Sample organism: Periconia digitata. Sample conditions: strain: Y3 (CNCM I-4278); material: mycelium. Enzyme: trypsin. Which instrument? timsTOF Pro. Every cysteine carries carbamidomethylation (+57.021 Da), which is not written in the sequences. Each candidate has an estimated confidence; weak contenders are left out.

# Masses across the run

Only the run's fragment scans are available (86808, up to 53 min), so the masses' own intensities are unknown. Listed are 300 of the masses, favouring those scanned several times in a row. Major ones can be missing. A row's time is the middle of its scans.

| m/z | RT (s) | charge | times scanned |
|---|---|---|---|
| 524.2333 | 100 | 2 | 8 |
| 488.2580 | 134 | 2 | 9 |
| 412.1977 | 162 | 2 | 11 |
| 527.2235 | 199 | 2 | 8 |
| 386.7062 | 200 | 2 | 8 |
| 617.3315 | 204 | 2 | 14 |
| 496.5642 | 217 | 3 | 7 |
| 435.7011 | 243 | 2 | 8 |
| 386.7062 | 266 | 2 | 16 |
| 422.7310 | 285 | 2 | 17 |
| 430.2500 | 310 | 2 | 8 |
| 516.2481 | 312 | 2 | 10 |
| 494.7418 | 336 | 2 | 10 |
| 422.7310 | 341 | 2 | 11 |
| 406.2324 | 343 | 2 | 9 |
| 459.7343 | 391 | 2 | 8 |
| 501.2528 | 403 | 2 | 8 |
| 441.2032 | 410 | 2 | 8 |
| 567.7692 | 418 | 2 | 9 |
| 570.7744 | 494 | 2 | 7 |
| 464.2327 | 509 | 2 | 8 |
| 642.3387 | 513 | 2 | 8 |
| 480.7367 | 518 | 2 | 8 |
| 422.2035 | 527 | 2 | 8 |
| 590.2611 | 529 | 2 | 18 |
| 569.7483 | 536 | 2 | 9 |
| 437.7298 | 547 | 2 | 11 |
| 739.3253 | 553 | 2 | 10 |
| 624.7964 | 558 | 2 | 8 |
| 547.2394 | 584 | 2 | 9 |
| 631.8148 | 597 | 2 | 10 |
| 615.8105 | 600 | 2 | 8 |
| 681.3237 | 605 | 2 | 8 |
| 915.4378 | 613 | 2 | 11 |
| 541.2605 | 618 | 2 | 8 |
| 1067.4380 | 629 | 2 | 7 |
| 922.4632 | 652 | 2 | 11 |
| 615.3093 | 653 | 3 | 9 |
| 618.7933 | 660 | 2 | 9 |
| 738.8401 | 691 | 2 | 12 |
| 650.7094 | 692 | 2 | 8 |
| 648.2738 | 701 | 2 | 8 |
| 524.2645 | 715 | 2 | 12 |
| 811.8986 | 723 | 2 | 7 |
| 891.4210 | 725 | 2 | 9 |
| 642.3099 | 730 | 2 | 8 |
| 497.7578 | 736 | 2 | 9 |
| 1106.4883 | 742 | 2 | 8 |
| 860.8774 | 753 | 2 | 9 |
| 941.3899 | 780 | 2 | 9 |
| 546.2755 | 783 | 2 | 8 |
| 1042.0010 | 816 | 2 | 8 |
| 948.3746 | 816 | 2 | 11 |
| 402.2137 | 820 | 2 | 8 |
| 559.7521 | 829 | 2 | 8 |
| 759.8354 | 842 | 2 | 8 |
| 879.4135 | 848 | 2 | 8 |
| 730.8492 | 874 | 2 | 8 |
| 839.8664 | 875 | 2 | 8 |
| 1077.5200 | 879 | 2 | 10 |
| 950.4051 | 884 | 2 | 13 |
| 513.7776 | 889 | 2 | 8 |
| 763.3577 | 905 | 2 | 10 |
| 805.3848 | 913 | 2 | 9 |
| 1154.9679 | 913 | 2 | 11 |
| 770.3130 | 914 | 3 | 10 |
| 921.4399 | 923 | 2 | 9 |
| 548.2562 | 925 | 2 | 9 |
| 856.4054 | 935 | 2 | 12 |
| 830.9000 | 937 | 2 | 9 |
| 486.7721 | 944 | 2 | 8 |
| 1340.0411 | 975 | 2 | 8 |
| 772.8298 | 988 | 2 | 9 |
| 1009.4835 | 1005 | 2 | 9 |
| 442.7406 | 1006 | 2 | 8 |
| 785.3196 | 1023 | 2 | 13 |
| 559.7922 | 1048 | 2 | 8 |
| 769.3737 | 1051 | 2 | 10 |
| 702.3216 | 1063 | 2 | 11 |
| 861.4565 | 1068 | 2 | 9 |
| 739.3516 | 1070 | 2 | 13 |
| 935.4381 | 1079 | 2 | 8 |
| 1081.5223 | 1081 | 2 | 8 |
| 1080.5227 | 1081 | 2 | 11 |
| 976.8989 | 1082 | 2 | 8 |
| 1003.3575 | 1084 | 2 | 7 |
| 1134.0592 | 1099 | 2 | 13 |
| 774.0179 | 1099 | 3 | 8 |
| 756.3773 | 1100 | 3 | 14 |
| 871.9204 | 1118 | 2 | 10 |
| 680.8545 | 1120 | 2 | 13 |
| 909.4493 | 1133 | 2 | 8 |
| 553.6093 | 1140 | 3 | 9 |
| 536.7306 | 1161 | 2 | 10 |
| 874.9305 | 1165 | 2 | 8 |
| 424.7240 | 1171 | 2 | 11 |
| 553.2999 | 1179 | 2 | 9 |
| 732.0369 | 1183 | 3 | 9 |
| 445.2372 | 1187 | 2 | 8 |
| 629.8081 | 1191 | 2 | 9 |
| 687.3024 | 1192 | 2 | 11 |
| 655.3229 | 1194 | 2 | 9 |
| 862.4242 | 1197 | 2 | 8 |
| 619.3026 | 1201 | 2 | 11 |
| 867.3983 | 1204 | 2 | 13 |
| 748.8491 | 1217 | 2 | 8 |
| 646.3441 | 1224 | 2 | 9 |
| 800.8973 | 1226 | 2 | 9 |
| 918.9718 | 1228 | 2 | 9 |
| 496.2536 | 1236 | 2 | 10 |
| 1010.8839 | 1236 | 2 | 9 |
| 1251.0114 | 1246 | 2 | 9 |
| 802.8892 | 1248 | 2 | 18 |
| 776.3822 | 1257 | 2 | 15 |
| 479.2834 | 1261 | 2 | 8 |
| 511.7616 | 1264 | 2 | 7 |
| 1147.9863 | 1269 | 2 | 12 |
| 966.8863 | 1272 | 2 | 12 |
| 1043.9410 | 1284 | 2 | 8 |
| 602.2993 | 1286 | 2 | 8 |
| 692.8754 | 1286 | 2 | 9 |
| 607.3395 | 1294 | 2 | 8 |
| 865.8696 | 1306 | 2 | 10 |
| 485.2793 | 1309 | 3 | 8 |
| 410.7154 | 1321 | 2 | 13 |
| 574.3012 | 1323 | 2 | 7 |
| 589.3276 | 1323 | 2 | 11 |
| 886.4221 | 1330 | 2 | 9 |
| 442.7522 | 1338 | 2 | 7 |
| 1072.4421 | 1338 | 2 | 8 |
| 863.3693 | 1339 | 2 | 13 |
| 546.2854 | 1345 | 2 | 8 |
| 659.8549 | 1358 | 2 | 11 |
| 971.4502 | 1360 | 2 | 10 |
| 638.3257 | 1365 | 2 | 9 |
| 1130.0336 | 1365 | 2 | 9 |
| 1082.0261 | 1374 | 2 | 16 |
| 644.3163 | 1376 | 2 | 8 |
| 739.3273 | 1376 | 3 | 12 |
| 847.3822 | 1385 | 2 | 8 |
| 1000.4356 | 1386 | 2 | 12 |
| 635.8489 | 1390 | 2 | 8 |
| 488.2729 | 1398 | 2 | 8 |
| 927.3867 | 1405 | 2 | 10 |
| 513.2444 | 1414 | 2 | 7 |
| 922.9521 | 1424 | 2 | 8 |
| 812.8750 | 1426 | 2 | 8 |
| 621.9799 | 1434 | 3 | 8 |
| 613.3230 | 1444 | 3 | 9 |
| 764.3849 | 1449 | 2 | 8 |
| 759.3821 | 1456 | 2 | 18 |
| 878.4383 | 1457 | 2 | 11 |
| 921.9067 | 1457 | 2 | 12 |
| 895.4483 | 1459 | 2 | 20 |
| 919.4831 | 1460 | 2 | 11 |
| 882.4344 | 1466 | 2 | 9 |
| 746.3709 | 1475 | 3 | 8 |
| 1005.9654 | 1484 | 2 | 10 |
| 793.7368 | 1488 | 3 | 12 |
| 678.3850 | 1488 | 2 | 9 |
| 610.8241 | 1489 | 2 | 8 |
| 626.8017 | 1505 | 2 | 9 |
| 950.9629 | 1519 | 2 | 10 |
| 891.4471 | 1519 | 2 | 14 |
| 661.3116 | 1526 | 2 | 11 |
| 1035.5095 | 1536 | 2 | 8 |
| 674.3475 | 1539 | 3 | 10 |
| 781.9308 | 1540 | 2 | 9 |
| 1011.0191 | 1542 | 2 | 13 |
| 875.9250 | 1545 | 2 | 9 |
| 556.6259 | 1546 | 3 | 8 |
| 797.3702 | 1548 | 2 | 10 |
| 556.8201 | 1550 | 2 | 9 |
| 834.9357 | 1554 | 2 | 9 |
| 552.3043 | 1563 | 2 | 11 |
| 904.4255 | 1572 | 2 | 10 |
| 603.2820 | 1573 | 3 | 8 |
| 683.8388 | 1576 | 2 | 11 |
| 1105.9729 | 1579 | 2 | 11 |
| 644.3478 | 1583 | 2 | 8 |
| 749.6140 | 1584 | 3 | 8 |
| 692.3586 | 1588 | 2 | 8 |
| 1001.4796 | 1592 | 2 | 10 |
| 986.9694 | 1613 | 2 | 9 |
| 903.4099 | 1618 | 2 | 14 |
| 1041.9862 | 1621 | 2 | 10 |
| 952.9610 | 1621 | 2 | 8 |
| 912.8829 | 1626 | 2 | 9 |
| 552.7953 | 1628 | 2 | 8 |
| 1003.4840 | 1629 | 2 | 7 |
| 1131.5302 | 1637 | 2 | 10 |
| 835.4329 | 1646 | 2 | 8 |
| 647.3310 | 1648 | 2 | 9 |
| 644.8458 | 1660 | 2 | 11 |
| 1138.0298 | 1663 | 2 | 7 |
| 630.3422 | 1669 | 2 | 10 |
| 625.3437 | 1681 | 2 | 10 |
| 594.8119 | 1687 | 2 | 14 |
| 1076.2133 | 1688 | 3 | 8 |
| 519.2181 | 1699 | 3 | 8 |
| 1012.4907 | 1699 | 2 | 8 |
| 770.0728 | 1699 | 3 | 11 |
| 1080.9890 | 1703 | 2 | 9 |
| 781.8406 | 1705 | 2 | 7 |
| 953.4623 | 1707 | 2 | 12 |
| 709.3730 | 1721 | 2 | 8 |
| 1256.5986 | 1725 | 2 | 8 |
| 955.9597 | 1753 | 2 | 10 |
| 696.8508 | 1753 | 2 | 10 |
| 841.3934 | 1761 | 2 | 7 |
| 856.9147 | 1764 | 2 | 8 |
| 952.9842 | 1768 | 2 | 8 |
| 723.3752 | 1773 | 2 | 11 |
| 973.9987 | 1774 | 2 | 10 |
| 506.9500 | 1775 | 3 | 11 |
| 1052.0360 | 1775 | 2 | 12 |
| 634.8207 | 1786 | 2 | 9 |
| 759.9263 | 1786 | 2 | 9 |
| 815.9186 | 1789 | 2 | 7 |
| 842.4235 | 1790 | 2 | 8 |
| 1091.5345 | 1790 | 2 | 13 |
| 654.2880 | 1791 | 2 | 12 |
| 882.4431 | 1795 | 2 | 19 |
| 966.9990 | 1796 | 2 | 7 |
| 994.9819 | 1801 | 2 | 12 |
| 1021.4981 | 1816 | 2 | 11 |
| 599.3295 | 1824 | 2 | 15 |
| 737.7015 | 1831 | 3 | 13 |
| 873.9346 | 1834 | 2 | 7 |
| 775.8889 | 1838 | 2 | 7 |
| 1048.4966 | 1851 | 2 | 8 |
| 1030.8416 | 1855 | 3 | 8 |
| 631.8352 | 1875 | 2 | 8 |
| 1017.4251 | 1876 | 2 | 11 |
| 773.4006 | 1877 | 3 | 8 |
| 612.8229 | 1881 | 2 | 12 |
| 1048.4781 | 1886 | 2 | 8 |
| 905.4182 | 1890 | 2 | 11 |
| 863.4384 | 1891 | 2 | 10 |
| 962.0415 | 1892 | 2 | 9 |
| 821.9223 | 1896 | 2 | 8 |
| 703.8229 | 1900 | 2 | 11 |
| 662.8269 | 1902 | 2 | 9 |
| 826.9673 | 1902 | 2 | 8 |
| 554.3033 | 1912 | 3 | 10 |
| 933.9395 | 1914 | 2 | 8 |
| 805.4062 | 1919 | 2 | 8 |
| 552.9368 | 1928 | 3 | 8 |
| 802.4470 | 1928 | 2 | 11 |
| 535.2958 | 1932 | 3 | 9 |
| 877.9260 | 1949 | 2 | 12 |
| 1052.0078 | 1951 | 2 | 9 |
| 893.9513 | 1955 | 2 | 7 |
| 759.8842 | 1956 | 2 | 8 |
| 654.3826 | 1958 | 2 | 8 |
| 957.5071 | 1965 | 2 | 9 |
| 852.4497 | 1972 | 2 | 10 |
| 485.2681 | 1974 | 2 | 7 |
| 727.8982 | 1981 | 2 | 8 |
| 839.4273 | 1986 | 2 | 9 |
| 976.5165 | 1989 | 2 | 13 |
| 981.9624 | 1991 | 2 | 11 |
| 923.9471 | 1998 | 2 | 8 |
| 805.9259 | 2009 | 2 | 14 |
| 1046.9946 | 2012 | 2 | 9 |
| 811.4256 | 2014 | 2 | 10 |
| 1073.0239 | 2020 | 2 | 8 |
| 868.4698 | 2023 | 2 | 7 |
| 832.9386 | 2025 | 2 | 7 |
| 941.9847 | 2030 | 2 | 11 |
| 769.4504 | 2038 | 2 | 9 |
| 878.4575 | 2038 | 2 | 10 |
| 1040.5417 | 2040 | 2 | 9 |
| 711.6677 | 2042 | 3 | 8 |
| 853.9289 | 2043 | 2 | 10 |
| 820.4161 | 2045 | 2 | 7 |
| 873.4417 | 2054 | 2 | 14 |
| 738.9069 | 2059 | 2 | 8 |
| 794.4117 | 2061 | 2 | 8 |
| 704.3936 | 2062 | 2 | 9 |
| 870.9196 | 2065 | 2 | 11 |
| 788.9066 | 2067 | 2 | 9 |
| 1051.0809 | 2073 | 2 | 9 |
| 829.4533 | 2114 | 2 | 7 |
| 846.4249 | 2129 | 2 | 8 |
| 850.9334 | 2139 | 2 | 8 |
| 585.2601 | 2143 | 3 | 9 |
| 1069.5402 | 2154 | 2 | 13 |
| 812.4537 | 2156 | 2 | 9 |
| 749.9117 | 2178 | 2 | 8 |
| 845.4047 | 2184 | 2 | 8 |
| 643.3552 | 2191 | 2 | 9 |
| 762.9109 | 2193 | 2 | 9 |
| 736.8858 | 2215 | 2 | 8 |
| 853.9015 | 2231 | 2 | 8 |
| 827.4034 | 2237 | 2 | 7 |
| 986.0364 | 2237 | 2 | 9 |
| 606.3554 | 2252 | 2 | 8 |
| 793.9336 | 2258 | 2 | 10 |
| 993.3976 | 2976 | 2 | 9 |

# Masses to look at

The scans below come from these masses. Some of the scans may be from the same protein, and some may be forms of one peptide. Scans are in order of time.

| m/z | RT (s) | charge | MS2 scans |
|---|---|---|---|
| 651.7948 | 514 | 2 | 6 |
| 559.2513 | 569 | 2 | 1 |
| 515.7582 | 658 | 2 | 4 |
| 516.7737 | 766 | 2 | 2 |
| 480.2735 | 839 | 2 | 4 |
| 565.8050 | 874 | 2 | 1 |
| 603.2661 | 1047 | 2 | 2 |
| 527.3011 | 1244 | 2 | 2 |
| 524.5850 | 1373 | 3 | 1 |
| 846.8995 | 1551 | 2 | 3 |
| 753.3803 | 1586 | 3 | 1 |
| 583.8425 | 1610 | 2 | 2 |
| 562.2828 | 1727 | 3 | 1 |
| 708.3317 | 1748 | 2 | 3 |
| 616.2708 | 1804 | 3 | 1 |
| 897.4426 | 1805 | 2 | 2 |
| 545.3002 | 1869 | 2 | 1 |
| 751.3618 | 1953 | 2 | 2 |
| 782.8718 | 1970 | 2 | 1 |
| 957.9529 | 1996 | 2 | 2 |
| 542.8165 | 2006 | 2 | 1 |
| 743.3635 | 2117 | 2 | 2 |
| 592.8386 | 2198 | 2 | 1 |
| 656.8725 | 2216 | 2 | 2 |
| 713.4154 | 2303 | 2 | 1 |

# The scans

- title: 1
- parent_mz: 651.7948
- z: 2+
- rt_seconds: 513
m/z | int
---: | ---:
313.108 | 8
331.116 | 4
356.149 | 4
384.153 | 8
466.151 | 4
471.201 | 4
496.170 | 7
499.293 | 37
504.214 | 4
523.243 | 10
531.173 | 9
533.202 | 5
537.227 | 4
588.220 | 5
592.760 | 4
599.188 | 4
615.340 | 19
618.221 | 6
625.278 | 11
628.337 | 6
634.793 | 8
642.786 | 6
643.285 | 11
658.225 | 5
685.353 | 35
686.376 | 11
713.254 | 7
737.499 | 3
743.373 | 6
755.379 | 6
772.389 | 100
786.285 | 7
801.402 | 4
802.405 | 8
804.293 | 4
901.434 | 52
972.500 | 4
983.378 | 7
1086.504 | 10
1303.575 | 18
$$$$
Candidates, best first: {"ESNAESGEPINR": "confident, 99%"}
Protein: Importin subunit alpha (PDIGIT_LOCUS14396, A0A9W4UVN4)
Ion assignments: {"313.11": "b3-H2O", "331.12": "b3", "384.15": "b4-H2O", "499.29": "y4", "618.22": "b6", "628.34": "y5", "642.79": "parent-H2O 2+", "643.29": "parent-NH3 2+", "658.23": "b7-NH3", "685.35": "y6", "772.39": "y7", "786.29": "b8-H2O", "804.29": "b8", "901.43": "y8", "1086.50": "y10"}

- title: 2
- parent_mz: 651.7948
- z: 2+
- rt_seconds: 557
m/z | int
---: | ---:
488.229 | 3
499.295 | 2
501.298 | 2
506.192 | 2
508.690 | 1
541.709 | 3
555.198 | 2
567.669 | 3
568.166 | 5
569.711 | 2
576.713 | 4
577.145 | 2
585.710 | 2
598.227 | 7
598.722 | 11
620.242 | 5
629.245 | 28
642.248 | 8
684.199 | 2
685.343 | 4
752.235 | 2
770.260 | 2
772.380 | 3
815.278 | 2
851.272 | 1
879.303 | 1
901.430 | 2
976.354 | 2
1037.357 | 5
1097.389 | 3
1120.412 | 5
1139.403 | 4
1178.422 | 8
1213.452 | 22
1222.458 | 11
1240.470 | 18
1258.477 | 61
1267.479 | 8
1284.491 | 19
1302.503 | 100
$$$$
The same precursor as scan 1. The peaks in common include that scan's y4, y7 and y8.
Candidates, best first: {"ESNAESGEPINR": "fairly confident, 90%"}
Protein: Importin subunit alpha (PDIGIT_LOCUS14396, A0A9W4UVN4)
Ion assignments: {"499.30": "y4", "772.38": "y7", "901.43": "y8"}

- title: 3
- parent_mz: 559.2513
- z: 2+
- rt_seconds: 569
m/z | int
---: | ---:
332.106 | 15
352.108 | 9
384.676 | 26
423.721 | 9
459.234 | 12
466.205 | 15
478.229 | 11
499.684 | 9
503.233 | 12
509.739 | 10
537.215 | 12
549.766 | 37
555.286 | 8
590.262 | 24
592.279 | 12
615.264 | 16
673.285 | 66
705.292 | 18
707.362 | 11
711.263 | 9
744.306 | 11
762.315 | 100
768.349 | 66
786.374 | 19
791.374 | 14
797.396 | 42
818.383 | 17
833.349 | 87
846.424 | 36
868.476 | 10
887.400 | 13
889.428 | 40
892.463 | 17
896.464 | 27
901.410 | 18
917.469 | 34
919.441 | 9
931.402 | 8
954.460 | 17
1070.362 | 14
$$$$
Candidates, best first: {"GNIAGDSPACR": "confident, 99%"}
Protein: Importin subunit alpha (PDIGIT_LOCUS14396, A0A9W4UVN4)
Ion assignments: {"503.23": "y4", "590.26": "y5", "615.26": "b7", "705.29": "y6", "744.31": "y7-H2O", "762.32": "y7", "833.35": "y8"}

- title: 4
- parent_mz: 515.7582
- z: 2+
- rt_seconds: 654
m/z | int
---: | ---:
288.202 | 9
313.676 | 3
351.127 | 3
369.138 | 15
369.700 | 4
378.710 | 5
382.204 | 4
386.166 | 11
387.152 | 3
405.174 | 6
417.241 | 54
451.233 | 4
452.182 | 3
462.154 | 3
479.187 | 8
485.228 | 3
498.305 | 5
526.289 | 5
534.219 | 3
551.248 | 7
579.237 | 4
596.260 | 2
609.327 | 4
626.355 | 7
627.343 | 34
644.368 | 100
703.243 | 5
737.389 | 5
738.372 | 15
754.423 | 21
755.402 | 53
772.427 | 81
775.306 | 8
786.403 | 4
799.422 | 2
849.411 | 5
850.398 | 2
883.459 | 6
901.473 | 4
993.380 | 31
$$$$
Candidates, best first: {"EEQQVEIR": "confident, 99%"}
Protein: Importin subunit alpha (PDIGIT_LOCUS14396, A0A9W4UVN4)
Ion assignments: {"288.20": "y2", "369.14": "b3-H2O", "386.17": "int EQQ", "387.15": "b3", "417.24": "y3", "451.23": "y7 2+", "498.31": "y4-H2O", "596.26": "b5-H2O", "626.36": "y5-H2O", "627.34": "y5-NH3", "644.37": "y5", "754.42": "y6-H2O", "755.40": "y6-NH3", "772.43": "y6", "883.46": "y7-H2O", "901.47": "y7"}

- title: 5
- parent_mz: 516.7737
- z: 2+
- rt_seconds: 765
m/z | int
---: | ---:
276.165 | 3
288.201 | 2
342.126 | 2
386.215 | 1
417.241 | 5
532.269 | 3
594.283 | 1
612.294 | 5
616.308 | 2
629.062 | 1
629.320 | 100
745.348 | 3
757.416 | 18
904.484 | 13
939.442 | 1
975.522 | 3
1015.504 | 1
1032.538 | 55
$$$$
Candidates, best first: {"GAFKPDELR": "confident, 99%"}
Protein: Importin subunit alpha (PDIGIT_LOCUS14396, A0A9W4UVN4)
Ion assignments: {"288.20": "y2", "342.13": "int PDE", "386.22": "b4-H2O", "417.24": "y3", "532.27": "y4", "612.29": "y5-NH3", "616.31": "b6", "629.32": "y5", "745.35": "b7", "757.42": "y6", "904.48": "y7", "975.52": "y8", "1032.54": "parent"}

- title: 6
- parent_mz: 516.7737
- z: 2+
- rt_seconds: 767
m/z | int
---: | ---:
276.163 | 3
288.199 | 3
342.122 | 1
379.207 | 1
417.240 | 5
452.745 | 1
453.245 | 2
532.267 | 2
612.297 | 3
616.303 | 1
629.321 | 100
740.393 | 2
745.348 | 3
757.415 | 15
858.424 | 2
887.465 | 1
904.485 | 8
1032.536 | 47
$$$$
Same precursor as scan 5 and at about the same time. Shared peaks include scan 5's b6, b7, y2, y3, y4, y5, y6 and y7.
Candidates, best first: {"GAFKPDELR": "confident, 99%"}
Protein: Importin subunit alpha (PDIGIT_LOCUS14396, A0A9W4UVN4)
Ion assignments: {"288.20": "y2", "379.21": "y6 2+", "417.24": "y3", "452.75": "y7 2+", "532.27": "y4", "612.30": "y5-NH3", "616.30": "b6", "629.32": "y5", "740.39": "y6-NH3", "745.35": "b7", "757.42": "y6", "858.42": "b8", "887.47": "y7-NH3", "904.49": "y7", "1032.54": "parent"}

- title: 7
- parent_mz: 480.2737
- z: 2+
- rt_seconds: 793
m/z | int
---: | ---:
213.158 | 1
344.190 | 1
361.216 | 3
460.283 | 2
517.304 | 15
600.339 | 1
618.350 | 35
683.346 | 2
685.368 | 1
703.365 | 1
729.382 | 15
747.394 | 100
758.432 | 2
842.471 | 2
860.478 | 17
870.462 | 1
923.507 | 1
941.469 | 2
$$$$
Candidates, best first: {"VIETGVVSR": "confident, 99%"}
Protein: Importin subunit alpha (PDIGIT_LOCUS14396, A0A9W4UVN4)
Ion assignments: {"213.16": "b2", "344.19": "y3-NH3", "361.22": "y3", "460.28": "y4", "517.30": "y5", "600.34": "y6-H2O", "618.35": "y6", "729.38": "y7-H2O", "747.39": "y7", "842.47": "y8-H2O", "860.48": "y8"}

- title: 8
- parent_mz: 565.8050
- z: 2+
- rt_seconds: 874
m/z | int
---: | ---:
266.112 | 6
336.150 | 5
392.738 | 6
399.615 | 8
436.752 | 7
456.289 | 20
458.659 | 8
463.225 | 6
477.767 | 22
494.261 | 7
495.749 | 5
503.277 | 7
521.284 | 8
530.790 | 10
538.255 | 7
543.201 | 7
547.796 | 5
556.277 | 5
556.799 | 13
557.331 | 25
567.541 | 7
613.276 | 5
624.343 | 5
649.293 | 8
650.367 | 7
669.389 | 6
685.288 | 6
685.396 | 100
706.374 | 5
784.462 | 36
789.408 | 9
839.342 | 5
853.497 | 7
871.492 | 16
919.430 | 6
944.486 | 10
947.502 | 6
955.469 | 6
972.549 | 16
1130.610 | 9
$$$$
Candidates, best first: {"ASTSVQTPALR": "confident, 99%"}
Protein: Importin subunit alpha (PDIGIT_LOCUS14396, A0A9W4UVN4)
Ion assignments: {"392.74": "y7 2+", "456.29": "y4", "477.77": "y9-H2O 2+", "521.28": "y10-H2O 2+", "556.28": "b6-H2O", "556.80": "parent-H2O 2+", "557.33": "y5", "685.40": "y6", "784.46": "y7", "853.50": "y8-H2O", "871.49": "y8", "972.55": "y9", "1130.61": "parent"}

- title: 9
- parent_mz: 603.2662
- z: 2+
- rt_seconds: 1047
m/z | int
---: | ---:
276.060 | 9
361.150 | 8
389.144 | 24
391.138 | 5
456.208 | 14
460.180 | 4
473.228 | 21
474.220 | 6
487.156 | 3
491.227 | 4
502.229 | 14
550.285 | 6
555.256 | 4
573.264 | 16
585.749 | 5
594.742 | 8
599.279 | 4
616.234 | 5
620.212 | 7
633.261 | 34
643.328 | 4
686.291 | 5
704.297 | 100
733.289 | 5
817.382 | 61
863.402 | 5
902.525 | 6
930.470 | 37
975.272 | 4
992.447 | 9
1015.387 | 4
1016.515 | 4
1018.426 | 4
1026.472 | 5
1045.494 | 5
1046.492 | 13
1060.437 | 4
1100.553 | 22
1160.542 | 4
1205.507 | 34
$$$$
Candidates, best first: {"CDLLACPDNK": "confident, 99%"}
Protein: Importin subunit alpha (PDIGIT_LOCUS14396, A0A9W4UVN4)
Ion assignments: {"276.06": "b2", "361.15": "a3", "389.14": "b3", "456.21": "y4-NH3", "473.23": "y4", "487.16": "int CPDN", "502.23": "b4", "555.26": "b5-H2O", "573.26": "b5", "594.74": "parent-NH3 2+", "616.23": "y5-NH3", "633.26": "y5", "686.29": "y6-H2O", "704.30": "y6", "733.29": "b6", "817.38": "y7", "930.47": "y8", "1045.49": "y9"}

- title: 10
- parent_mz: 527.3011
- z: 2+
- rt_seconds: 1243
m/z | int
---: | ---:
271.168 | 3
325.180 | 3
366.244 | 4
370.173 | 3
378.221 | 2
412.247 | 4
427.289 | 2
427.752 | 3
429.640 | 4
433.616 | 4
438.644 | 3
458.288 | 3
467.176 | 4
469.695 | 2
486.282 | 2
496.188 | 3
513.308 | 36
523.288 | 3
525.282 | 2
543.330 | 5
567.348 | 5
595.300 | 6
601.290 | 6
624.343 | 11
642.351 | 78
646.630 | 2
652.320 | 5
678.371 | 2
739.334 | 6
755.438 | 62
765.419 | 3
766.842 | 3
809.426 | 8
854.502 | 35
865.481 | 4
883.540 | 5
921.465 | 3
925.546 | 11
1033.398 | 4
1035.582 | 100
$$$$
Candidates, best first: {"QAVIEAGIPR": "confident, 99%"}
Protein: Importin subunit alpha (PDIGIT_LOCUS14396, A0A9W4UVN4)
Ion assignments: {"378.22": "y7 2+", "412.25": "b4", "427.75": "y8 2+", "513.31": "y5", "523.29": "b5-H2O", "595.30": "b6-NH3", "624.34": "y6-H2O", "642.35": "y6", "652.32": "b7-NH3", "755.44": "y7", "765.42": "b8-NH3", "854.50": "y8", "925.55": "y9"}

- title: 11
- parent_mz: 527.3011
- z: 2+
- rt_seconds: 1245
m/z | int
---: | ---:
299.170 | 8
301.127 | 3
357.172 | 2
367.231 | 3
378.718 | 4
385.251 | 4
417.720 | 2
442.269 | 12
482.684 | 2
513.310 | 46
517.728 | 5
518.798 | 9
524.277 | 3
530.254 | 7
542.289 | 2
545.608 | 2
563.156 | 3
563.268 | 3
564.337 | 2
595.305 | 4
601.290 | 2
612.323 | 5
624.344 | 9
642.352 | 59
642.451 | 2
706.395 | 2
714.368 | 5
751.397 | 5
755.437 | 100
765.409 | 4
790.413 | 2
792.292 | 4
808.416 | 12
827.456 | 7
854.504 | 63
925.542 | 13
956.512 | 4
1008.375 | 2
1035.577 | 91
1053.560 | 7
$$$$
Same precursor as scan 10 and at about the same time. Recurring here: that scan's y5, y6, y7, y8 and y9.
Candidates, best first: {"QAVIEAGIPR": "confident, 99%"}
Protein: Importin subunit alpha (PDIGIT_LOCUS14396, A0A9W4UVN4)
Ion assignments: {"299.17": "b3", "385.25": "y3", "442.27": "y4", "513.31": "y5", "518.80": "parent-NH3 2+", "524.28": "b5-NH3", "595.31": "b6-NH3", "612.32": "b6", "624.34": "y6-H2O", "642.35": "y6", "755.44": "y7", "765.41": "b8-NH3", "854.50": "y8", "925.54": "y9"}

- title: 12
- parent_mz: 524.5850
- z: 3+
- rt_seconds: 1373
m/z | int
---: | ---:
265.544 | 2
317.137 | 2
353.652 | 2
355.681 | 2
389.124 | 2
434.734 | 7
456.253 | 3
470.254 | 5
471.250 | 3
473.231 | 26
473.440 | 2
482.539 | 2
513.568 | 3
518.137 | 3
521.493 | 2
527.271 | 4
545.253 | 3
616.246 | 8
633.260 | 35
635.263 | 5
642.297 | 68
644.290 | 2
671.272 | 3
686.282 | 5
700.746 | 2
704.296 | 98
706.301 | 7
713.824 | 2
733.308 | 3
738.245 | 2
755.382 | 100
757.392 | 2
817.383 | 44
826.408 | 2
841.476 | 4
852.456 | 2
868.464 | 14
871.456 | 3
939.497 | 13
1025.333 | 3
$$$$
Against scan 9, the neutral mass is about 366.22 Da heavier. The peaks in common include scan 9's y4, y5, y6 and y7. Shifted by that mass: that scan's b4 to 868.46 (b7 here), b5 to 939.50 (b8 here).
Candidates, best first: {"RPLCDLLACPDNK": "confident, 99%"}
Protein: Importin subunit alpha (PDIGIT_LOCUS14396, A0A9W4UVN4)
Ion assignments: {"317.14": "y5 2+", "434.73": "b7 2+", "470.25": "b8 2+", "473.23": "y4", "527.27": "b4", "633.26": "y5", "642.30": "b5", "686.28": "y6-H2O", "704.30": "y6", "755.38": "b6", "817.38": "y7", "868.46": "b7", "939.50": "b8"}

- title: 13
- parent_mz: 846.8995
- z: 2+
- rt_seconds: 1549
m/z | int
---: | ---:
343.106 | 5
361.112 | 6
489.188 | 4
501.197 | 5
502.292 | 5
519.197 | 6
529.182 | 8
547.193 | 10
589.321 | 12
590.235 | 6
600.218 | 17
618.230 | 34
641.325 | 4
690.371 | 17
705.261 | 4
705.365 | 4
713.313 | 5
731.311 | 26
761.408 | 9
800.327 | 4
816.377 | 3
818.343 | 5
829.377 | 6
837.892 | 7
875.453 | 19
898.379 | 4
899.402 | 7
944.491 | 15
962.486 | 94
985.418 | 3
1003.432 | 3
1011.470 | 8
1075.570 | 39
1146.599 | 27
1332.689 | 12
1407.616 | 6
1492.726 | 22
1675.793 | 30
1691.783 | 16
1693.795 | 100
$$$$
Candidates, best first: {"EACWAISNATSGGLQK": "confident, 99%"}
Protein: Importin subunit alpha (PDIGIT_LOCUS14396, A0A9W4UVN4)
Ion assignments: {"343.11": "b3-H2O", "361.11": "b3", "489.19": "int ACWA", "502.29": "y5", "519.20": "a4", "529.18": "b4-H2O", "547.19": "b4", "589.32": "y6", "590.24": "a5", "600.22": "b5-H2O", "618.23": "b5", "690.37": "y7", "713.31": "b6-H2O", "731.31": "b6", "761.41": "y8", "800.33": "b7-H2O", "818.34": "b7", "837.89": "parent-H2O 2+", "875.45": "y9", "944.49": "y10-H2O", "962.49": "y10", "985.42": "b9-H2O", "1003.43": "b9", "1075.57": "y11", "1146.60": "y12", "1332.69": "y13", "1492.73": "y14"}

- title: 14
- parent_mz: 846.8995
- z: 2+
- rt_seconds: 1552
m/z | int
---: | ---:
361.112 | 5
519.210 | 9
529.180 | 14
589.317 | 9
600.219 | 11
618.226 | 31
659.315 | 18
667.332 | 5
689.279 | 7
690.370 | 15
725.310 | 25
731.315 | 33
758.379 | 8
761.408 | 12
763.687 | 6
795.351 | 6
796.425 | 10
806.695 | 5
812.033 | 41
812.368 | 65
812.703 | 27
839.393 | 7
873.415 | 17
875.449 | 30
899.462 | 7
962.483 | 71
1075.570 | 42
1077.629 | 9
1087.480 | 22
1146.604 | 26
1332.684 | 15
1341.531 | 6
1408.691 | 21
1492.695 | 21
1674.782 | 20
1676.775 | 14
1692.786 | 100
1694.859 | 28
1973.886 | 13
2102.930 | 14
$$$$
Same precursor as scan 13 and at about the same time. The peaks in common include that scan's y7, y8, y9, y10, y11, y12, y13 and y14.
Candidates, best first: {"EACWAISNATSGGLQK": "confident, 99%"}
Protein: Importin subunit alpha (PDIGIT_LOCUS14396, A0A9W4UVN4)
Ion assignments: {"361.11": "b3", "529.18": "b4-H2O", "589.32": "y6", "600.22": "b5-H2O", "618.23": "b5", "690.37": "y7", "731.32": "b6", "761.41": "y8", "875.45": "y9", "962.48": "y10", "1075.57": "y11", "1146.60": "y12", "1332.68": "y13", "1492.70": "y14", "1692.79": "parent"}

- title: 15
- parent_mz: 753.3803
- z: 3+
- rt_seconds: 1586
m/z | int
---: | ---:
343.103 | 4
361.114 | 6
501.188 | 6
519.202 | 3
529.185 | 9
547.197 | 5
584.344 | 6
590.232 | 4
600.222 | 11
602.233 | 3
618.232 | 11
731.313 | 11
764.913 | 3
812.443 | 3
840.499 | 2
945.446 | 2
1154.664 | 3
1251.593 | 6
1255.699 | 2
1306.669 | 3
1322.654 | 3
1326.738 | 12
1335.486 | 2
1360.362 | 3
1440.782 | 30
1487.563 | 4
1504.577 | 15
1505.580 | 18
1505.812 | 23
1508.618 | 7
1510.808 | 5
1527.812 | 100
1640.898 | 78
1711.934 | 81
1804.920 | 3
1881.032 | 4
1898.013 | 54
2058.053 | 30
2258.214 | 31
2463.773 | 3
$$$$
Relative to scan 13, this peptide measures about 565.33 Da heavier. The peaks in common include that scan's b3, b4, b5 and b6. Shifted by that mass: scan 13's y6 to 1154.66 (y11 here), y7 to 1255.70 (y12 here), y8 to 1326.74 (y13 here), y9 to 1440.78 (y14 here), y10 to 1527.81 (y15 here).
Candidates, best first: {"EACWAISNATSGGLQKPAQIR": "confident, 99%"}
Protein: Importin subunit alpha (PDIGIT_LOCUS14396, A0A9W4UVN4)
Ion assignments: {"343.10": "b3-H2O", "361.11": "b3", "519.20": "a4", "529.19": "b4-H2O", "547.20": "b4", "584.34": "y5", "590.23": "a5", "600.22": "b5-H2O", "618.23": "b5", "731.31": "b6", "812.44": "y16-NH3 2+", "840.50": "y7", "1154.66": "y11", "1255.70": "y12", "1326.74": "y13", "1440.78": "y14", "1527.81": "y15", "1640.90": "y16", "1711.93": "y17", "1898.01": "y18", "2058.05": "y19"}

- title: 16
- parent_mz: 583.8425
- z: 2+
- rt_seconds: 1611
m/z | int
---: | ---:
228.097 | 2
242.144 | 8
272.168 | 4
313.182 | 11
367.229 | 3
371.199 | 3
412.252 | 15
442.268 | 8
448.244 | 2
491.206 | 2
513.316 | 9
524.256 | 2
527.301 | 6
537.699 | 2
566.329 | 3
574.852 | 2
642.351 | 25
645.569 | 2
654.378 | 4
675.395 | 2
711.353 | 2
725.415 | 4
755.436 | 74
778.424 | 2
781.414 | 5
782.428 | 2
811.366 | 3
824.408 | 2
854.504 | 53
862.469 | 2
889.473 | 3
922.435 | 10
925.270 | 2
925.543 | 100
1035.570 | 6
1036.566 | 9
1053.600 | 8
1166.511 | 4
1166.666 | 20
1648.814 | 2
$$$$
Against scan 10, the neutral mass is about 113.08 Da heavier. Shared peaks include that scan's y5, y6, y7, y8 and y9.
Candidates, best first: {"IQAVIEAGIPR": "confident, 99%"}
Protein: Importin subunit alpha (PDIGIT_LOCUS14396, A0A9W4UVN4)
Ion assignments: {"242.14": "b2", "272.17": "y2", "313.18": "b3", "412.25": "b4", "442.27": "y4", "513.32": "y5", "527.30": "y10 2+", "642.35": "y6", "654.38": "b6", "725.42": "b7", "755.44": "y7", "782.43": "b8", "854.50": "y8", "925.54": "y9", "1036.57": "y10-NH3", "1053.60": "y10"}

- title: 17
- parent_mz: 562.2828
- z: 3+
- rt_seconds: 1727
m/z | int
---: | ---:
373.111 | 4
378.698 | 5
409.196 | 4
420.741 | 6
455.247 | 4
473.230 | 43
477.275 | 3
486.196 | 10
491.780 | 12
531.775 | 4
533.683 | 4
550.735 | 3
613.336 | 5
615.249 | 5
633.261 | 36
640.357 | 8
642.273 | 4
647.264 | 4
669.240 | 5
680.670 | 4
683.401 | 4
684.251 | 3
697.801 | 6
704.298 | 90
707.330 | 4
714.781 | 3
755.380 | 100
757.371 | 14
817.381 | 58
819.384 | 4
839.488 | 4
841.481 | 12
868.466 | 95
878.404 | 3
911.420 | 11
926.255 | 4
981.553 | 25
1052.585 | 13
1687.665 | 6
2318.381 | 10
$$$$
Relative to scan 12, the neutral mass is about 113.09 Da heavier. Recurring here: that scan's y4, y5, y6 and y7. Shifted by that mass: that scan's b4 to 640.36 (b5 here), b5 to 755.38 (b6 here), b6 to 868.47 (b7 here), b7 to 981.55 (b8 here), b8 to 1052.59 (b9 here).
Candidates, best first: {"IRPLCDLLACPDNK": "fairly confident, 90%"}
Protein: Importin subunit alpha (PDIGIT_LOCUS14396, A0A9W4UVN4)
Ion assignments: {"409.20": "y7 2+", "473.23": "y4", "486.20": "int PLCD", "615.25": "y5-H2O", "633.26": "y5", "640.36": "b5", "704.30": "y6", "755.38": "b6", "817.38": "y7", "868.47": "b7", "981.55": "b8", "1052.59": "b9"}

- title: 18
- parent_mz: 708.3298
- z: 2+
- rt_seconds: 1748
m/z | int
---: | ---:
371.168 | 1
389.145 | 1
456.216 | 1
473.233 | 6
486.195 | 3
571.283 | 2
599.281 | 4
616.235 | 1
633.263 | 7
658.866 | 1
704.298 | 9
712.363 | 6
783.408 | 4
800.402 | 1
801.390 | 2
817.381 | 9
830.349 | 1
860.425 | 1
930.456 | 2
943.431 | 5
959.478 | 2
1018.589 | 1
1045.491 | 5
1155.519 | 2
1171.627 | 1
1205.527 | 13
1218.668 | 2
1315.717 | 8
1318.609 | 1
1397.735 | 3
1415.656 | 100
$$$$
Relative to scan 12, this peptide measures about 156.09 Da lighter. Shared peaks include that scan's y4, y5, y6 and y7. Shifted by that mass: scan 12's b6 to 599.28 (b5 here), b7 to 712.36 (b6 here), b8 to 783.41 (b7 here).
Candidates, best first: {"PLCDLLACPDNK": "confident, 99%"}
Protein: Importin subunit alpha (PDIGIT_LOCUS14396, A0A9W4UVN4)
Ion assignments: {"371.17": "b3", "389.15": "int LCD", "473.23": "y4", "486.20": "b4", "571.28": "a5", "599.28": "b5", "616.24": "y5-NH3", "633.26": "y5", "704.30": "y6", "712.36": "b6", "783.41": "b7", "817.38": "y7", "930.46": "y8", "943.43": "b8", "1045.49": "y9", "1155.52": "b10", "1205.53": "y10", "1318.61": "y11", "1415.66": "parent"}

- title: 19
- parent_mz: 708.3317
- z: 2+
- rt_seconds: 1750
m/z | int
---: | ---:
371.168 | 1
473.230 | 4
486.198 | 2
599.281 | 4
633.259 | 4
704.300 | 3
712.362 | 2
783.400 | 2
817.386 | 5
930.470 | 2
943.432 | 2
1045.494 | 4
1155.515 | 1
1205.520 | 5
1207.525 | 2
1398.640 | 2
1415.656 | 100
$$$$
Same precursor as scan 18 and at about the same time. Recurring here: scan 18's b10, y4, y5, y6, y7, y8, y9 and y10.
Candidates, best first: {"PLCDLLACPDNK": "confident, 99%"}
Protein: Importin subunit alpha (PDIGIT_LOCUS14396, A0A9W4UVN4)
Ion assignments: {"371.17": "b3", "473.23": "y4", "486.20": "b4", "599.28": "b5", "633.26": "y5", "704.30": "y6", "712.36": "b6", "783.40": "b7", "817.39": "y7", "930.47": "y8", "943.43": "b8", "1045.49": "y9", "1155.52": "b10", "1205.52": "y10", "1415.66": "parent"}

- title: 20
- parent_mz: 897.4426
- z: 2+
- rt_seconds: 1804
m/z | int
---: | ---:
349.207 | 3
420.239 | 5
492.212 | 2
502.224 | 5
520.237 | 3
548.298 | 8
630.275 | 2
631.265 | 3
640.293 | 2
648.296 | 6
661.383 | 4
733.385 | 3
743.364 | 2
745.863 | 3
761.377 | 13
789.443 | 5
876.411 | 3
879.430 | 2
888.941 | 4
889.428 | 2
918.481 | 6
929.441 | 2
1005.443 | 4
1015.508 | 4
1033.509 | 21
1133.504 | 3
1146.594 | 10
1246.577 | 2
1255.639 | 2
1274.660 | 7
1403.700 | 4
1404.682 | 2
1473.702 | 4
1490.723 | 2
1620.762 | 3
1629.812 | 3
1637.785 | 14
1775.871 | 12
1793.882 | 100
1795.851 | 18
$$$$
Candidates, best first: {"GVFSEQIDEQIQATTK": "confident, 99%"}
Protein: Importin subunit alpha (PDIGIT_LOCUS14396, A0A9W4UVN4)
Ion assignments: {"349.21": "y3", "420.24": "y4", "502.22": "b5-H2O", "520.24": "b5", "548.30": "y5", "630.28": "b6-H2O", "631.27": "b6-NH3", "648.30": "b6", "661.38": "y6", "733.39": "a7", "743.36": "b7-H2O", "745.86": "y13 2+", "761.38": "b7", "789.44": "y7", "876.41": "b8", "888.94": "parent-NH3 2+", "918.48": "y8", "1005.44": "b9", "1015.51": "y9-H2O", "1033.51": "y9", "1133.50": "b10", "1146.59": "y10", "1246.58": "b11", "1274.66": "y11", "1403.70": "y12", "1473.70": "y13-NH3", "1490.72": "y13", "1620.76": "y14-NH3", "1637.79": "y14", "1793.88": "parent"}

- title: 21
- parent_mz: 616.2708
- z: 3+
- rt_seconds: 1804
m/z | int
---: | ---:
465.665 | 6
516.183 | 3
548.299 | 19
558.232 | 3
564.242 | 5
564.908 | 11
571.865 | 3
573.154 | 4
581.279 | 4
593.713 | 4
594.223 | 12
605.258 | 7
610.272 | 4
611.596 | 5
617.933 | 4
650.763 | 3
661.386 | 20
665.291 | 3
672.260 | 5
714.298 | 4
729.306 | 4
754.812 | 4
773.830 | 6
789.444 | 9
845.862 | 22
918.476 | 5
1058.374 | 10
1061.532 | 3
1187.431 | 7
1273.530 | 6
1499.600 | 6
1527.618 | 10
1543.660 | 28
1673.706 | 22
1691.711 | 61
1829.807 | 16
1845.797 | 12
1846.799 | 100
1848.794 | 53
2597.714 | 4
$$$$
Candidates, best first: {"GVFSEQIDEQIQATTK, carrying an iron(III) ion in place of three protons (+52.911 Da) at an undetermined site": "tentative, 40%"}
Protein: Importin subunit alpha (PDIGIT_LOCUS14396, A0A9W4UVN4), if the peptide is right
Ion assignments: {"548.30": "y5", "564.24": "y14 3+", "573.15": "b5", "610.27": "parent-H2O 3+", "661.39": "y6", "789.44": "y7", "845.86": "y14 2+", "918.48": "y8", "1058.37": "b9", "1543.66": "y13", "1673.71": "y14-NH3", "1846.80": "parent"}

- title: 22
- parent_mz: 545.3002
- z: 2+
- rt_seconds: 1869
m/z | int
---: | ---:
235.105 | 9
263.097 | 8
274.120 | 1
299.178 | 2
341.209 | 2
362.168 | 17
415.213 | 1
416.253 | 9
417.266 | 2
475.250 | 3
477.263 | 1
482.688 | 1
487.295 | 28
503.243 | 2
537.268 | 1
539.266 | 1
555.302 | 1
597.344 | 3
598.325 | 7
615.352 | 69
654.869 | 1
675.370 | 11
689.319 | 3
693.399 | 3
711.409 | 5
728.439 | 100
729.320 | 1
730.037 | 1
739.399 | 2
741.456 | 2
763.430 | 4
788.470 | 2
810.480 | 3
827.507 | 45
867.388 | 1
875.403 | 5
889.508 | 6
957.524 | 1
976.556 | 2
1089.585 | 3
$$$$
Candidates, best first: {"DFVLQAGALR": "fairly confident, 90%"}
Protein: Importin subunit alpha (PDIGIT_LOCUS14396, A0A9W4UVN4)
Ion assignments: {"235.11": "a2", "263.10": "b2", "362.17": "b3", "416.25": "y4", "475.25": "b4", "487.30": "y5", "598.33": "y6-NH3", "615.35": "y6", "711.41": "y7-NH3", "728.44": "y7", "810.48": "y8-NH3", "827.51": "y8"}

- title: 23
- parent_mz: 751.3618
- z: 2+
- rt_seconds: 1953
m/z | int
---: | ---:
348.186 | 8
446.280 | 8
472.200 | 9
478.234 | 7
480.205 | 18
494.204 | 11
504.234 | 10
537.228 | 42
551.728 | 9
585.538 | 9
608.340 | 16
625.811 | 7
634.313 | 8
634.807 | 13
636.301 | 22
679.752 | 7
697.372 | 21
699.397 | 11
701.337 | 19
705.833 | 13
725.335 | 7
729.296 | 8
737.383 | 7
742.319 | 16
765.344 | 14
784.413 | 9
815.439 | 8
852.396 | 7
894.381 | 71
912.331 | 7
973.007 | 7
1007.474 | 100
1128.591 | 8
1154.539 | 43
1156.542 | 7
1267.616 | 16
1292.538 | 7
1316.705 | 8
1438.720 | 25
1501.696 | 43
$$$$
Candidates, best first: {"YALFIEEVGGM(+15.99)EK": "confident, 99%"}
Protein: Importin subunit alpha (PDIGIT_LOCUS14396, A0A9W4UVN4)
Ion assignments: {"348.19": "b3", "480.21": "y4", "504.23": "y9 2+", "537.23": "y5", "608.34": "b5", "625.81": "y11-NH3 2+", "634.31": "y11 2+", "636.30": "y6", "701.34": "y7-CH4SO", "737.38": "b6", "765.34": "y7", "894.38": "y8", "1007.47": "y9", "1154.54": "y10", "1267.62": "y11"}

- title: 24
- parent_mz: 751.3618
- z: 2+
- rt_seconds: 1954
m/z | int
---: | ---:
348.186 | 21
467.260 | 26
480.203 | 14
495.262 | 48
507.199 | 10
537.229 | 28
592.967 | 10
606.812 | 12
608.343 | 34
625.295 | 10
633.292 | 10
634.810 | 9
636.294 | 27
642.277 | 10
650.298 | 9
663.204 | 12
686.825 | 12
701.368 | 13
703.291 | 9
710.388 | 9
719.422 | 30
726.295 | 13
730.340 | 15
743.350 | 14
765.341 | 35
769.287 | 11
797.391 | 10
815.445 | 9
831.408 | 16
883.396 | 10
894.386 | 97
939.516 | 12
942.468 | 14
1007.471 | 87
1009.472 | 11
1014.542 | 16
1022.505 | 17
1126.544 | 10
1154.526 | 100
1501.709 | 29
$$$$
Same precursor as scan 23 and at about the same time. Recurring here: that scan's b5, y4, y5, y6, y7, y8, y9 and y10.
Candidates, best first: {"YALFIEEVGGM(+15.99)EK": "confident, 99%"}
Protein: Importin subunit alpha (PDIGIT_LOCUS14396, A0A9W4UVN4)
Ion assignments: {"348.19": "b3", "467.26": "a4", "480.20": "y4", "495.26": "b4", "537.23": "y5", "608.34": "b5", "625.30": "y11-H2O 2+", "636.29": "y6", "765.34": "y7", "894.39": "y8", "1007.47": "y9", "1022.51": "b9", "1154.53": "y10", "1501.71": "parent"}

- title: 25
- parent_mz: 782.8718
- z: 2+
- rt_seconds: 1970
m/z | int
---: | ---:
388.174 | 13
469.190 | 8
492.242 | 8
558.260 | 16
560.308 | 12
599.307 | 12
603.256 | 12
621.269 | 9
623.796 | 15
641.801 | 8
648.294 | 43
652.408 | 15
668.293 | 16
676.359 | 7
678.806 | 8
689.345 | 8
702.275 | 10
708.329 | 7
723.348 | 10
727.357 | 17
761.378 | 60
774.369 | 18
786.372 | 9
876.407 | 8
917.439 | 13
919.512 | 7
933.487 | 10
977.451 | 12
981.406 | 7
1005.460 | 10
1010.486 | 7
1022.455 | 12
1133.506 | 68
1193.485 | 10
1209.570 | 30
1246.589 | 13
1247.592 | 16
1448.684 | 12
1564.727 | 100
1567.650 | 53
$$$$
Compared with scan 20, the neutral mass is about 229.14 Da lighter. Recurring here: that scan's b6, b7, b8, b9, b10 and b11. Moved by the same mass: scan 20's y7 to 560.31 (y5 here), y8 to 689.35 (y6 here).
Candidates, best first: {"GVFSEQIDEQIQAT": "fairly confident, 90%"}
Protein: Importin subunit alpha (PDIGIT_LOCUS14396, A0A9W4UVN4)
Ion assignments: {"560.31": "y5", "648.29": "b6", "689.35": "y6", "761.38": "b7", "774.37": "parent-NH3 2+", "876.41": "b8", "977.45": "a9", "1005.46": "b9", "1133.51": "b10", "1246.59": "b11", "1247.59": "b11 M+1"}

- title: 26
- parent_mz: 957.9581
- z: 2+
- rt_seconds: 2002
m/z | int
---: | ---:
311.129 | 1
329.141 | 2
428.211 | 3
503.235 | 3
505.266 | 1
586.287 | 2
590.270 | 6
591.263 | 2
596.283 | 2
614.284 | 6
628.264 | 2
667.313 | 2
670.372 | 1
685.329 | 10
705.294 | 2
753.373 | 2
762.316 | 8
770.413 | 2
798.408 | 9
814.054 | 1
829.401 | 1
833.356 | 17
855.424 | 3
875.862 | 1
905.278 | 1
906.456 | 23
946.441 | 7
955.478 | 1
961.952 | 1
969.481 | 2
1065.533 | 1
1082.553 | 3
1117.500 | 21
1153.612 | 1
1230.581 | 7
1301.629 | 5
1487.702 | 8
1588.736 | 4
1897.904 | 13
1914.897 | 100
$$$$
Against scan 3, this peptide measures about 797.41 Da heavier. Recurring here: that scan's y4, y5, y6, y7 and y8.
Candidates, best first: {"EQAVWALGNIAGDSPACR": "confident, 99%"}
Protein: Importin subunit alpha (PDIGIT_LOCUS14396, A0A9W4UVN4)
Ion assignments: {"311.13": "b3-H2O", "329.14": "b3", "428.21": "b4", "503.24": "y4", "590.27": "y5", "596.28": "b5-H2O", "614.28": "b5", "667.31": "b6-H2O", "685.33": "b6", "705.29": "y6", "762.32": "y7", "770.41": "a7", "798.41": "b7", "829.40": "y16 2+", "833.36": "y8", "855.42": "b8", "946.44": "y9", "969.48": "b9", "1065.53": "b10-NH3", "1082.55": "b10", "1117.50": "y11", "1153.61": "b11", "1230.58": "y12", "1301.63": "y13", "1487.70": "y14", "1914.90": "parent"}

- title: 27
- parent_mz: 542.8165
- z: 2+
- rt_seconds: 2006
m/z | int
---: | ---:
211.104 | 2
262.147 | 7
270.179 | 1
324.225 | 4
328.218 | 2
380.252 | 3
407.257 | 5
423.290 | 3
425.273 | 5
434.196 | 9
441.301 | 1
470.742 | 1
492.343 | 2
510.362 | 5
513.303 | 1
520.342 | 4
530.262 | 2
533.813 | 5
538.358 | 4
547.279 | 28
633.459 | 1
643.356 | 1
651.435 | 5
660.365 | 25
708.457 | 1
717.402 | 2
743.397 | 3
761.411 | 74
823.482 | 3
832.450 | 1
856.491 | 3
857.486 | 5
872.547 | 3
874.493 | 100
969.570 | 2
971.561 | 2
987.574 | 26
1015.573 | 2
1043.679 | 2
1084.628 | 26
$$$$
Candidates, best first: {"PLLTLLGDSR": "confident, 99%"}
Protein: Importin subunit alpha (PDIGIT_LOCUS14396, A0A9W4UVN4)
Ion assignments: {"262.15": "y2", "324.23": "b3", "328.22": "int LLT", "407.26": "b4-H2O", "425.27": "b4", "434.20": "y4", "441.30": "int LLTL", "510.36": "a5", "520.34": "b5-H2O", "530.26": "y5-NH3", "533.81": "parent-H2O 2+", "538.36": "b5", "547.28": "y5", "651.44": "b6", "660.37": "y6", "708.46": "b7", "743.40": "y7-H2O", "761.41": "y7", "823.48": "b8", "856.49": "y8-H2O", "874.49": "y8", "969.57": "y9-H2O", "987.57": "y9", "1084.63": "parent"}

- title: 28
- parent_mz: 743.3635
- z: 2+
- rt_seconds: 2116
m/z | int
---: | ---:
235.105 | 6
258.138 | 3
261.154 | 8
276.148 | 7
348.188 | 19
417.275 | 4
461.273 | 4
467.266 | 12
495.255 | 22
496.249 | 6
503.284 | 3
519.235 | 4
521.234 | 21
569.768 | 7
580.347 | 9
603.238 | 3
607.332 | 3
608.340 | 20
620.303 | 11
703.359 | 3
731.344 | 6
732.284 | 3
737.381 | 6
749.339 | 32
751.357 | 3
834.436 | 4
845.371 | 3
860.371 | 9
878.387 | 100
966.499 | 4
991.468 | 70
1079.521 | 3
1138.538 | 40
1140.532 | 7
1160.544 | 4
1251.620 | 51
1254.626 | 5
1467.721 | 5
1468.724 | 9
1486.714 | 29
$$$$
Compared with scan 23, this peptide measures about 16.00 Da lighter. Recurring here: scan 23's b3, b5 and b6. Shifted by that mass: that scan's y5 to 521.23, y6 to 620.30, y7 to 749.34, y8 to 878.39, y9 to 991.47.
Candidates, best first: {"YALFIEEVGGMEK": "confident, 99%"}
Protein: Importin subunit alpha (PDIGIT_LOCUS14396, A0A9W4UVN4)
Ion assignments: {"235.11": "b2", "258.14": "y2-H2O", "276.15": "y2", "348.19": "b3", "495.26": "b4", "503.28": "int LFIE", "521.23": "y5", "569.77": "y10 2+", "580.35": "a5", "608.34": "b5", "620.30": "y6", "731.34": "y7-H2O", "737.38": "b6", "749.34": "y7", "860.37": "y8-H2O", "878.39": "y8", "991.47": "y9", "1079.52": "b10", "1138.54": "y10", "1251.62": "y11"}

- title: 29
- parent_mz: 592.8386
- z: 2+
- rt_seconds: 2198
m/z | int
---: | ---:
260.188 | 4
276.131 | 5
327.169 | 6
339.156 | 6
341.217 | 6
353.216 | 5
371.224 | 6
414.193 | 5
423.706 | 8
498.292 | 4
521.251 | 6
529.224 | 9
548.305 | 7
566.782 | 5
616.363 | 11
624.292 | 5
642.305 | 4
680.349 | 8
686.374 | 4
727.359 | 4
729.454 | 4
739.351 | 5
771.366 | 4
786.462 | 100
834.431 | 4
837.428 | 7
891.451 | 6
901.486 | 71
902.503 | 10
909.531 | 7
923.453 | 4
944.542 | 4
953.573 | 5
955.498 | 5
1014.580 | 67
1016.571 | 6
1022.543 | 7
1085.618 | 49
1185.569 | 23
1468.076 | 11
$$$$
Candidates, best first: {"VALDGLENILK": "confident, 99%"}
Protein: Importin subunit alpha (PDIGIT_LOCUS14396, A0A9W4UVN4)
Ion assignments: {"341.22": "int NIL", "616.36": "y5", "680.35": "b7-H2O", "729.45": "y6", "786.46": "y7", "901.49": "y8", "1014.58": "y9", "1085.62": "y10"}

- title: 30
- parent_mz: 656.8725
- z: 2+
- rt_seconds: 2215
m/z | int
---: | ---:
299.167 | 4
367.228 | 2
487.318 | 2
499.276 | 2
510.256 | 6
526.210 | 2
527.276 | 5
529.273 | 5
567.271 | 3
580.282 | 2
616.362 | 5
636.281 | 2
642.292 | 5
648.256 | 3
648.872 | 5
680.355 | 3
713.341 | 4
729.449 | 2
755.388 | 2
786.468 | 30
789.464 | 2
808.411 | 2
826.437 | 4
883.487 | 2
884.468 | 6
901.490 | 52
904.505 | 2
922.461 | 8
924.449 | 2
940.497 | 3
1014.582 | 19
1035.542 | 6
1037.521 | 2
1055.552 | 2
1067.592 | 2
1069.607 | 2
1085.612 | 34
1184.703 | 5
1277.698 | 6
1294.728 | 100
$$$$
Compared with scan 29, the neutral mass is about 128.07 Da heavier. Recurring here: scan 29's y5, y6, y7, y8, y9 and y10.
Candidates, best first: {"QVALDGLENILK": "confident, 99%"}
Protein: Importin subunit alpha (PDIGIT_LOCUS14396, A0A9W4UVN4)
Ion assignments: {"299.17": "b3", "487.32": "y4", "499.28": "y9-NH3 2+", "510.26": "b5-NH3", "527.28": "b5", "567.27": "b6-NH3", "616.36": "y5", "680.36": "b7-NH3", "729.45": "y6", "786.47": "y7", "808.41": "b8-H2O", "826.44": "b8", "883.49": "y8-H2O", "884.47": "y8-NH3", "901.49": "y8", "922.46": "b9-H2O", "1014.58": "y9", "1035.54": "b10-H2O", "1067.59": "y10-H2O", "1085.61": "y10", "1184.70": "y11"}

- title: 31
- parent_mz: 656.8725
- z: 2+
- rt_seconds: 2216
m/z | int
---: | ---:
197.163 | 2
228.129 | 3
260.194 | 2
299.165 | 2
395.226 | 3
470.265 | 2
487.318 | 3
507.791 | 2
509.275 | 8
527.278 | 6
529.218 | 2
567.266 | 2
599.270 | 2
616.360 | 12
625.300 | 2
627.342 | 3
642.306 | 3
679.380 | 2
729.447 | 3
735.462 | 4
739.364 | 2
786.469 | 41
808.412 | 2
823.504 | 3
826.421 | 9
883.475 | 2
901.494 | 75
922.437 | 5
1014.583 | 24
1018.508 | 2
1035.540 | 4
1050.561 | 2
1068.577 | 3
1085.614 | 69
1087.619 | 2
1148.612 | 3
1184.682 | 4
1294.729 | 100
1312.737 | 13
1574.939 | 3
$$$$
Same precursor as scan 30 and at about the same time. Recurring here: scan 30's y4, y5, y6, y7, y8, y9, y10 and y11.
Candidates, best first: {"QVALDGLENILK": "confident, 99%"}
Protein: Importin subunit alpha (PDIGIT_LOCUS14396, A0A9W4UVN4)
Ion assignments: {"228.13": "b2", "260.19": "y2", "299.17": "b3", "395.23": "b4-NH3", "487.32": "y4", "507.79": "y9 2+", "509.28": "b5-H2O", "527.28": "b5", "567.27": "b6-NH3", "616.36": "y5", "679.38": "b7-H2O", "729.45": "y6", "786.47": "y7", "808.41": "b8-H2O", "826.42": "b8", "883.48": "y8-H2O", "901.49": "y8", "1014.58": "y9", "1035.54": "b10-H2O", "1068.58": "y10-NH3", "1085.61": "y10", "1148.61": "b11-H2O", "1184.68": "y11", "1312.74": "parent"}

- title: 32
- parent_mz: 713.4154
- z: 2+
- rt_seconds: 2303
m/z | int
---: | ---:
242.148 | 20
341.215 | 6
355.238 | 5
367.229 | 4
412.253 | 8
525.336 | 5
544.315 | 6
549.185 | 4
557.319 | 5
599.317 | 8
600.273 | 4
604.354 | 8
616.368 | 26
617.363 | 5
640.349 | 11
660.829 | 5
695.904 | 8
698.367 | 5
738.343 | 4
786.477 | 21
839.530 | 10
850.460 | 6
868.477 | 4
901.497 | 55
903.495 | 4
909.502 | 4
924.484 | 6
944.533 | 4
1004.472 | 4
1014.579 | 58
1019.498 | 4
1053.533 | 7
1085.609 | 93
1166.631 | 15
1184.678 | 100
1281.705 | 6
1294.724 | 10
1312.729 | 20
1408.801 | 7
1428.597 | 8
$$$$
Against scan 30, this peptide measures about 113.09 Da heavier. Recurring here: that scan's y5, y7, y8, y9, y10 and y11. Shifted by that mass: scan 30's b3 to 412.25 (b4 here).
Candidates, best first: {"IQVALDGLENILK": "confident, 99%"}
Protein: Importin subunit alpha (PDIGIT_LOCUS14396, A0A9W4UVN4)
Ion assignments: {"242.15": "b2", "341.22": "b3", "412.25": "b4", "525.34": "b5", "616.37": "y5", "786.48": "y7", "901.50": "y8", "1014.58": "y9", "1053.53": "b10", "1085.61": "y10", "1166.63": "b11", "1184.68": "y11", "1294.72": "y12-H2O", "1312.73": "y12"}

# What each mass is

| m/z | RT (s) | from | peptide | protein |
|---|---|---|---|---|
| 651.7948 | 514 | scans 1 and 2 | ESNAESGEPINR | Importin subunit alpha (A0A9W4UVN4) |
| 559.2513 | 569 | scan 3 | GNIAGDSPACR | Importin subunit alpha (A0A9W4UVN4) |
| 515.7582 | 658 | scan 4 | EEQQVEIR | Importin subunit alpha (A0A9W4UVN4) |
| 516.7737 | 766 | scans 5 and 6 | GAFKPDELR | Importin subunit alpha (A0A9W4UVN4) |
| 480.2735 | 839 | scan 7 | VIETGVVSR | Importin subunit alpha (A0A9W4UVN4) |
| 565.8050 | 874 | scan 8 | ASTSVQTPALR | Importin subunit alpha (A0A9W4UVN4) |
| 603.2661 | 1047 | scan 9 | CDLLACPDNK | Importin subunit alpha (A0A9W4UVN4) |
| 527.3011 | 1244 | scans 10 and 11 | QAVIEAGIPR | Importin subunit alpha (A0A9W4UVN4) |
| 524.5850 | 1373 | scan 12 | RPLCDLLACPDNK | Importin subunit alpha (A0A9W4UVN4) |
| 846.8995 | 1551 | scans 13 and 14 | EACWAISNATSGGLQK | Importin subunit alpha (A0A9W4UVN4) |
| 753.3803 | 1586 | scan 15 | EACWAISNATSGGLQKPAQIR | Importin subunit alpha (A0A9W4UVN4) |
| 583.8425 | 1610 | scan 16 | IQAVIEAGIPR | Importin subunit alpha (A0A9W4UVN4) |
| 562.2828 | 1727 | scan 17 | IRPLCDLLACPDNK | Importin subunit alpha (A0A9W4UVN4) |
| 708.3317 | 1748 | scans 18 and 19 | PLCDLLACPDNK | Importin subunit alpha (A0A9W4UVN4) |
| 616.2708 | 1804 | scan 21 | GVFSEQIDEQIQATTK, carrying an iron(III) ion in place of three protons (+52.911 Da) at an undetermined site (only a guess) | Importin subunit alpha (A0A9W4UVN4), if the peptide is right |
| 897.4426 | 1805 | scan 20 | GVFSEQIDEQIQATTK | Importin subunit alpha (A0A9W4UVN4) |
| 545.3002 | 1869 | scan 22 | DFVLQAGALR | Importin subunit alpha (A0A9W4UVN4) |
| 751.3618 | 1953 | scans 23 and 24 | YALFIEEVGGM(+15.99)EK | Importin subunit alpha (A0A9W4UVN4) |
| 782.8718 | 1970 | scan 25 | GVFSEQIDEQIQAT | Importin subunit alpha (A0A9W4UVN4) |
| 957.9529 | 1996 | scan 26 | EQAVWALGNIAGDSPACR | Importin subunit alpha (A0A9W4UVN4) |
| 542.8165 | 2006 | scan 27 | PLLTLLGDSR | Importin subunit alpha (A0A9W4UVN4) |
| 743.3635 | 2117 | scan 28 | YALFIEEVGGMEK | Importin subunit alpha (A0A9W4UVN4) |
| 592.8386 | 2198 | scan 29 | VALDGLENILK | Importin subunit alpha (A0A9W4UVN4) |
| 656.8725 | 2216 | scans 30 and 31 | QVALDGLENILK | Importin subunit alpha (A0A9W4UVN4) |
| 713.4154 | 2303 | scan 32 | IQVALDGLENILK | Importin subunit alpha (A0A9W4UVN4) |

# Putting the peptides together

- Scans 1, 2, 3, 4, 5, 6, 7, 8, 9, 10, 11, 12, 13, 14, 15, 16, 17, 18, 19, 20, 22, 23, 24, 25, 26, 27, 28, 29, 30, 31 and 32: 23 peptides of Importin subunit alpha (PDIGIT_LOCUS14396, A0A9W4UVN4). These scans cover residues 18-26, 30-37, 88-103, 119-127, 183-220, 285-295, 304-314, 395-415, 423-436, 438-450 and 457-481 of its 552 residues. Scan 21 may belong here too.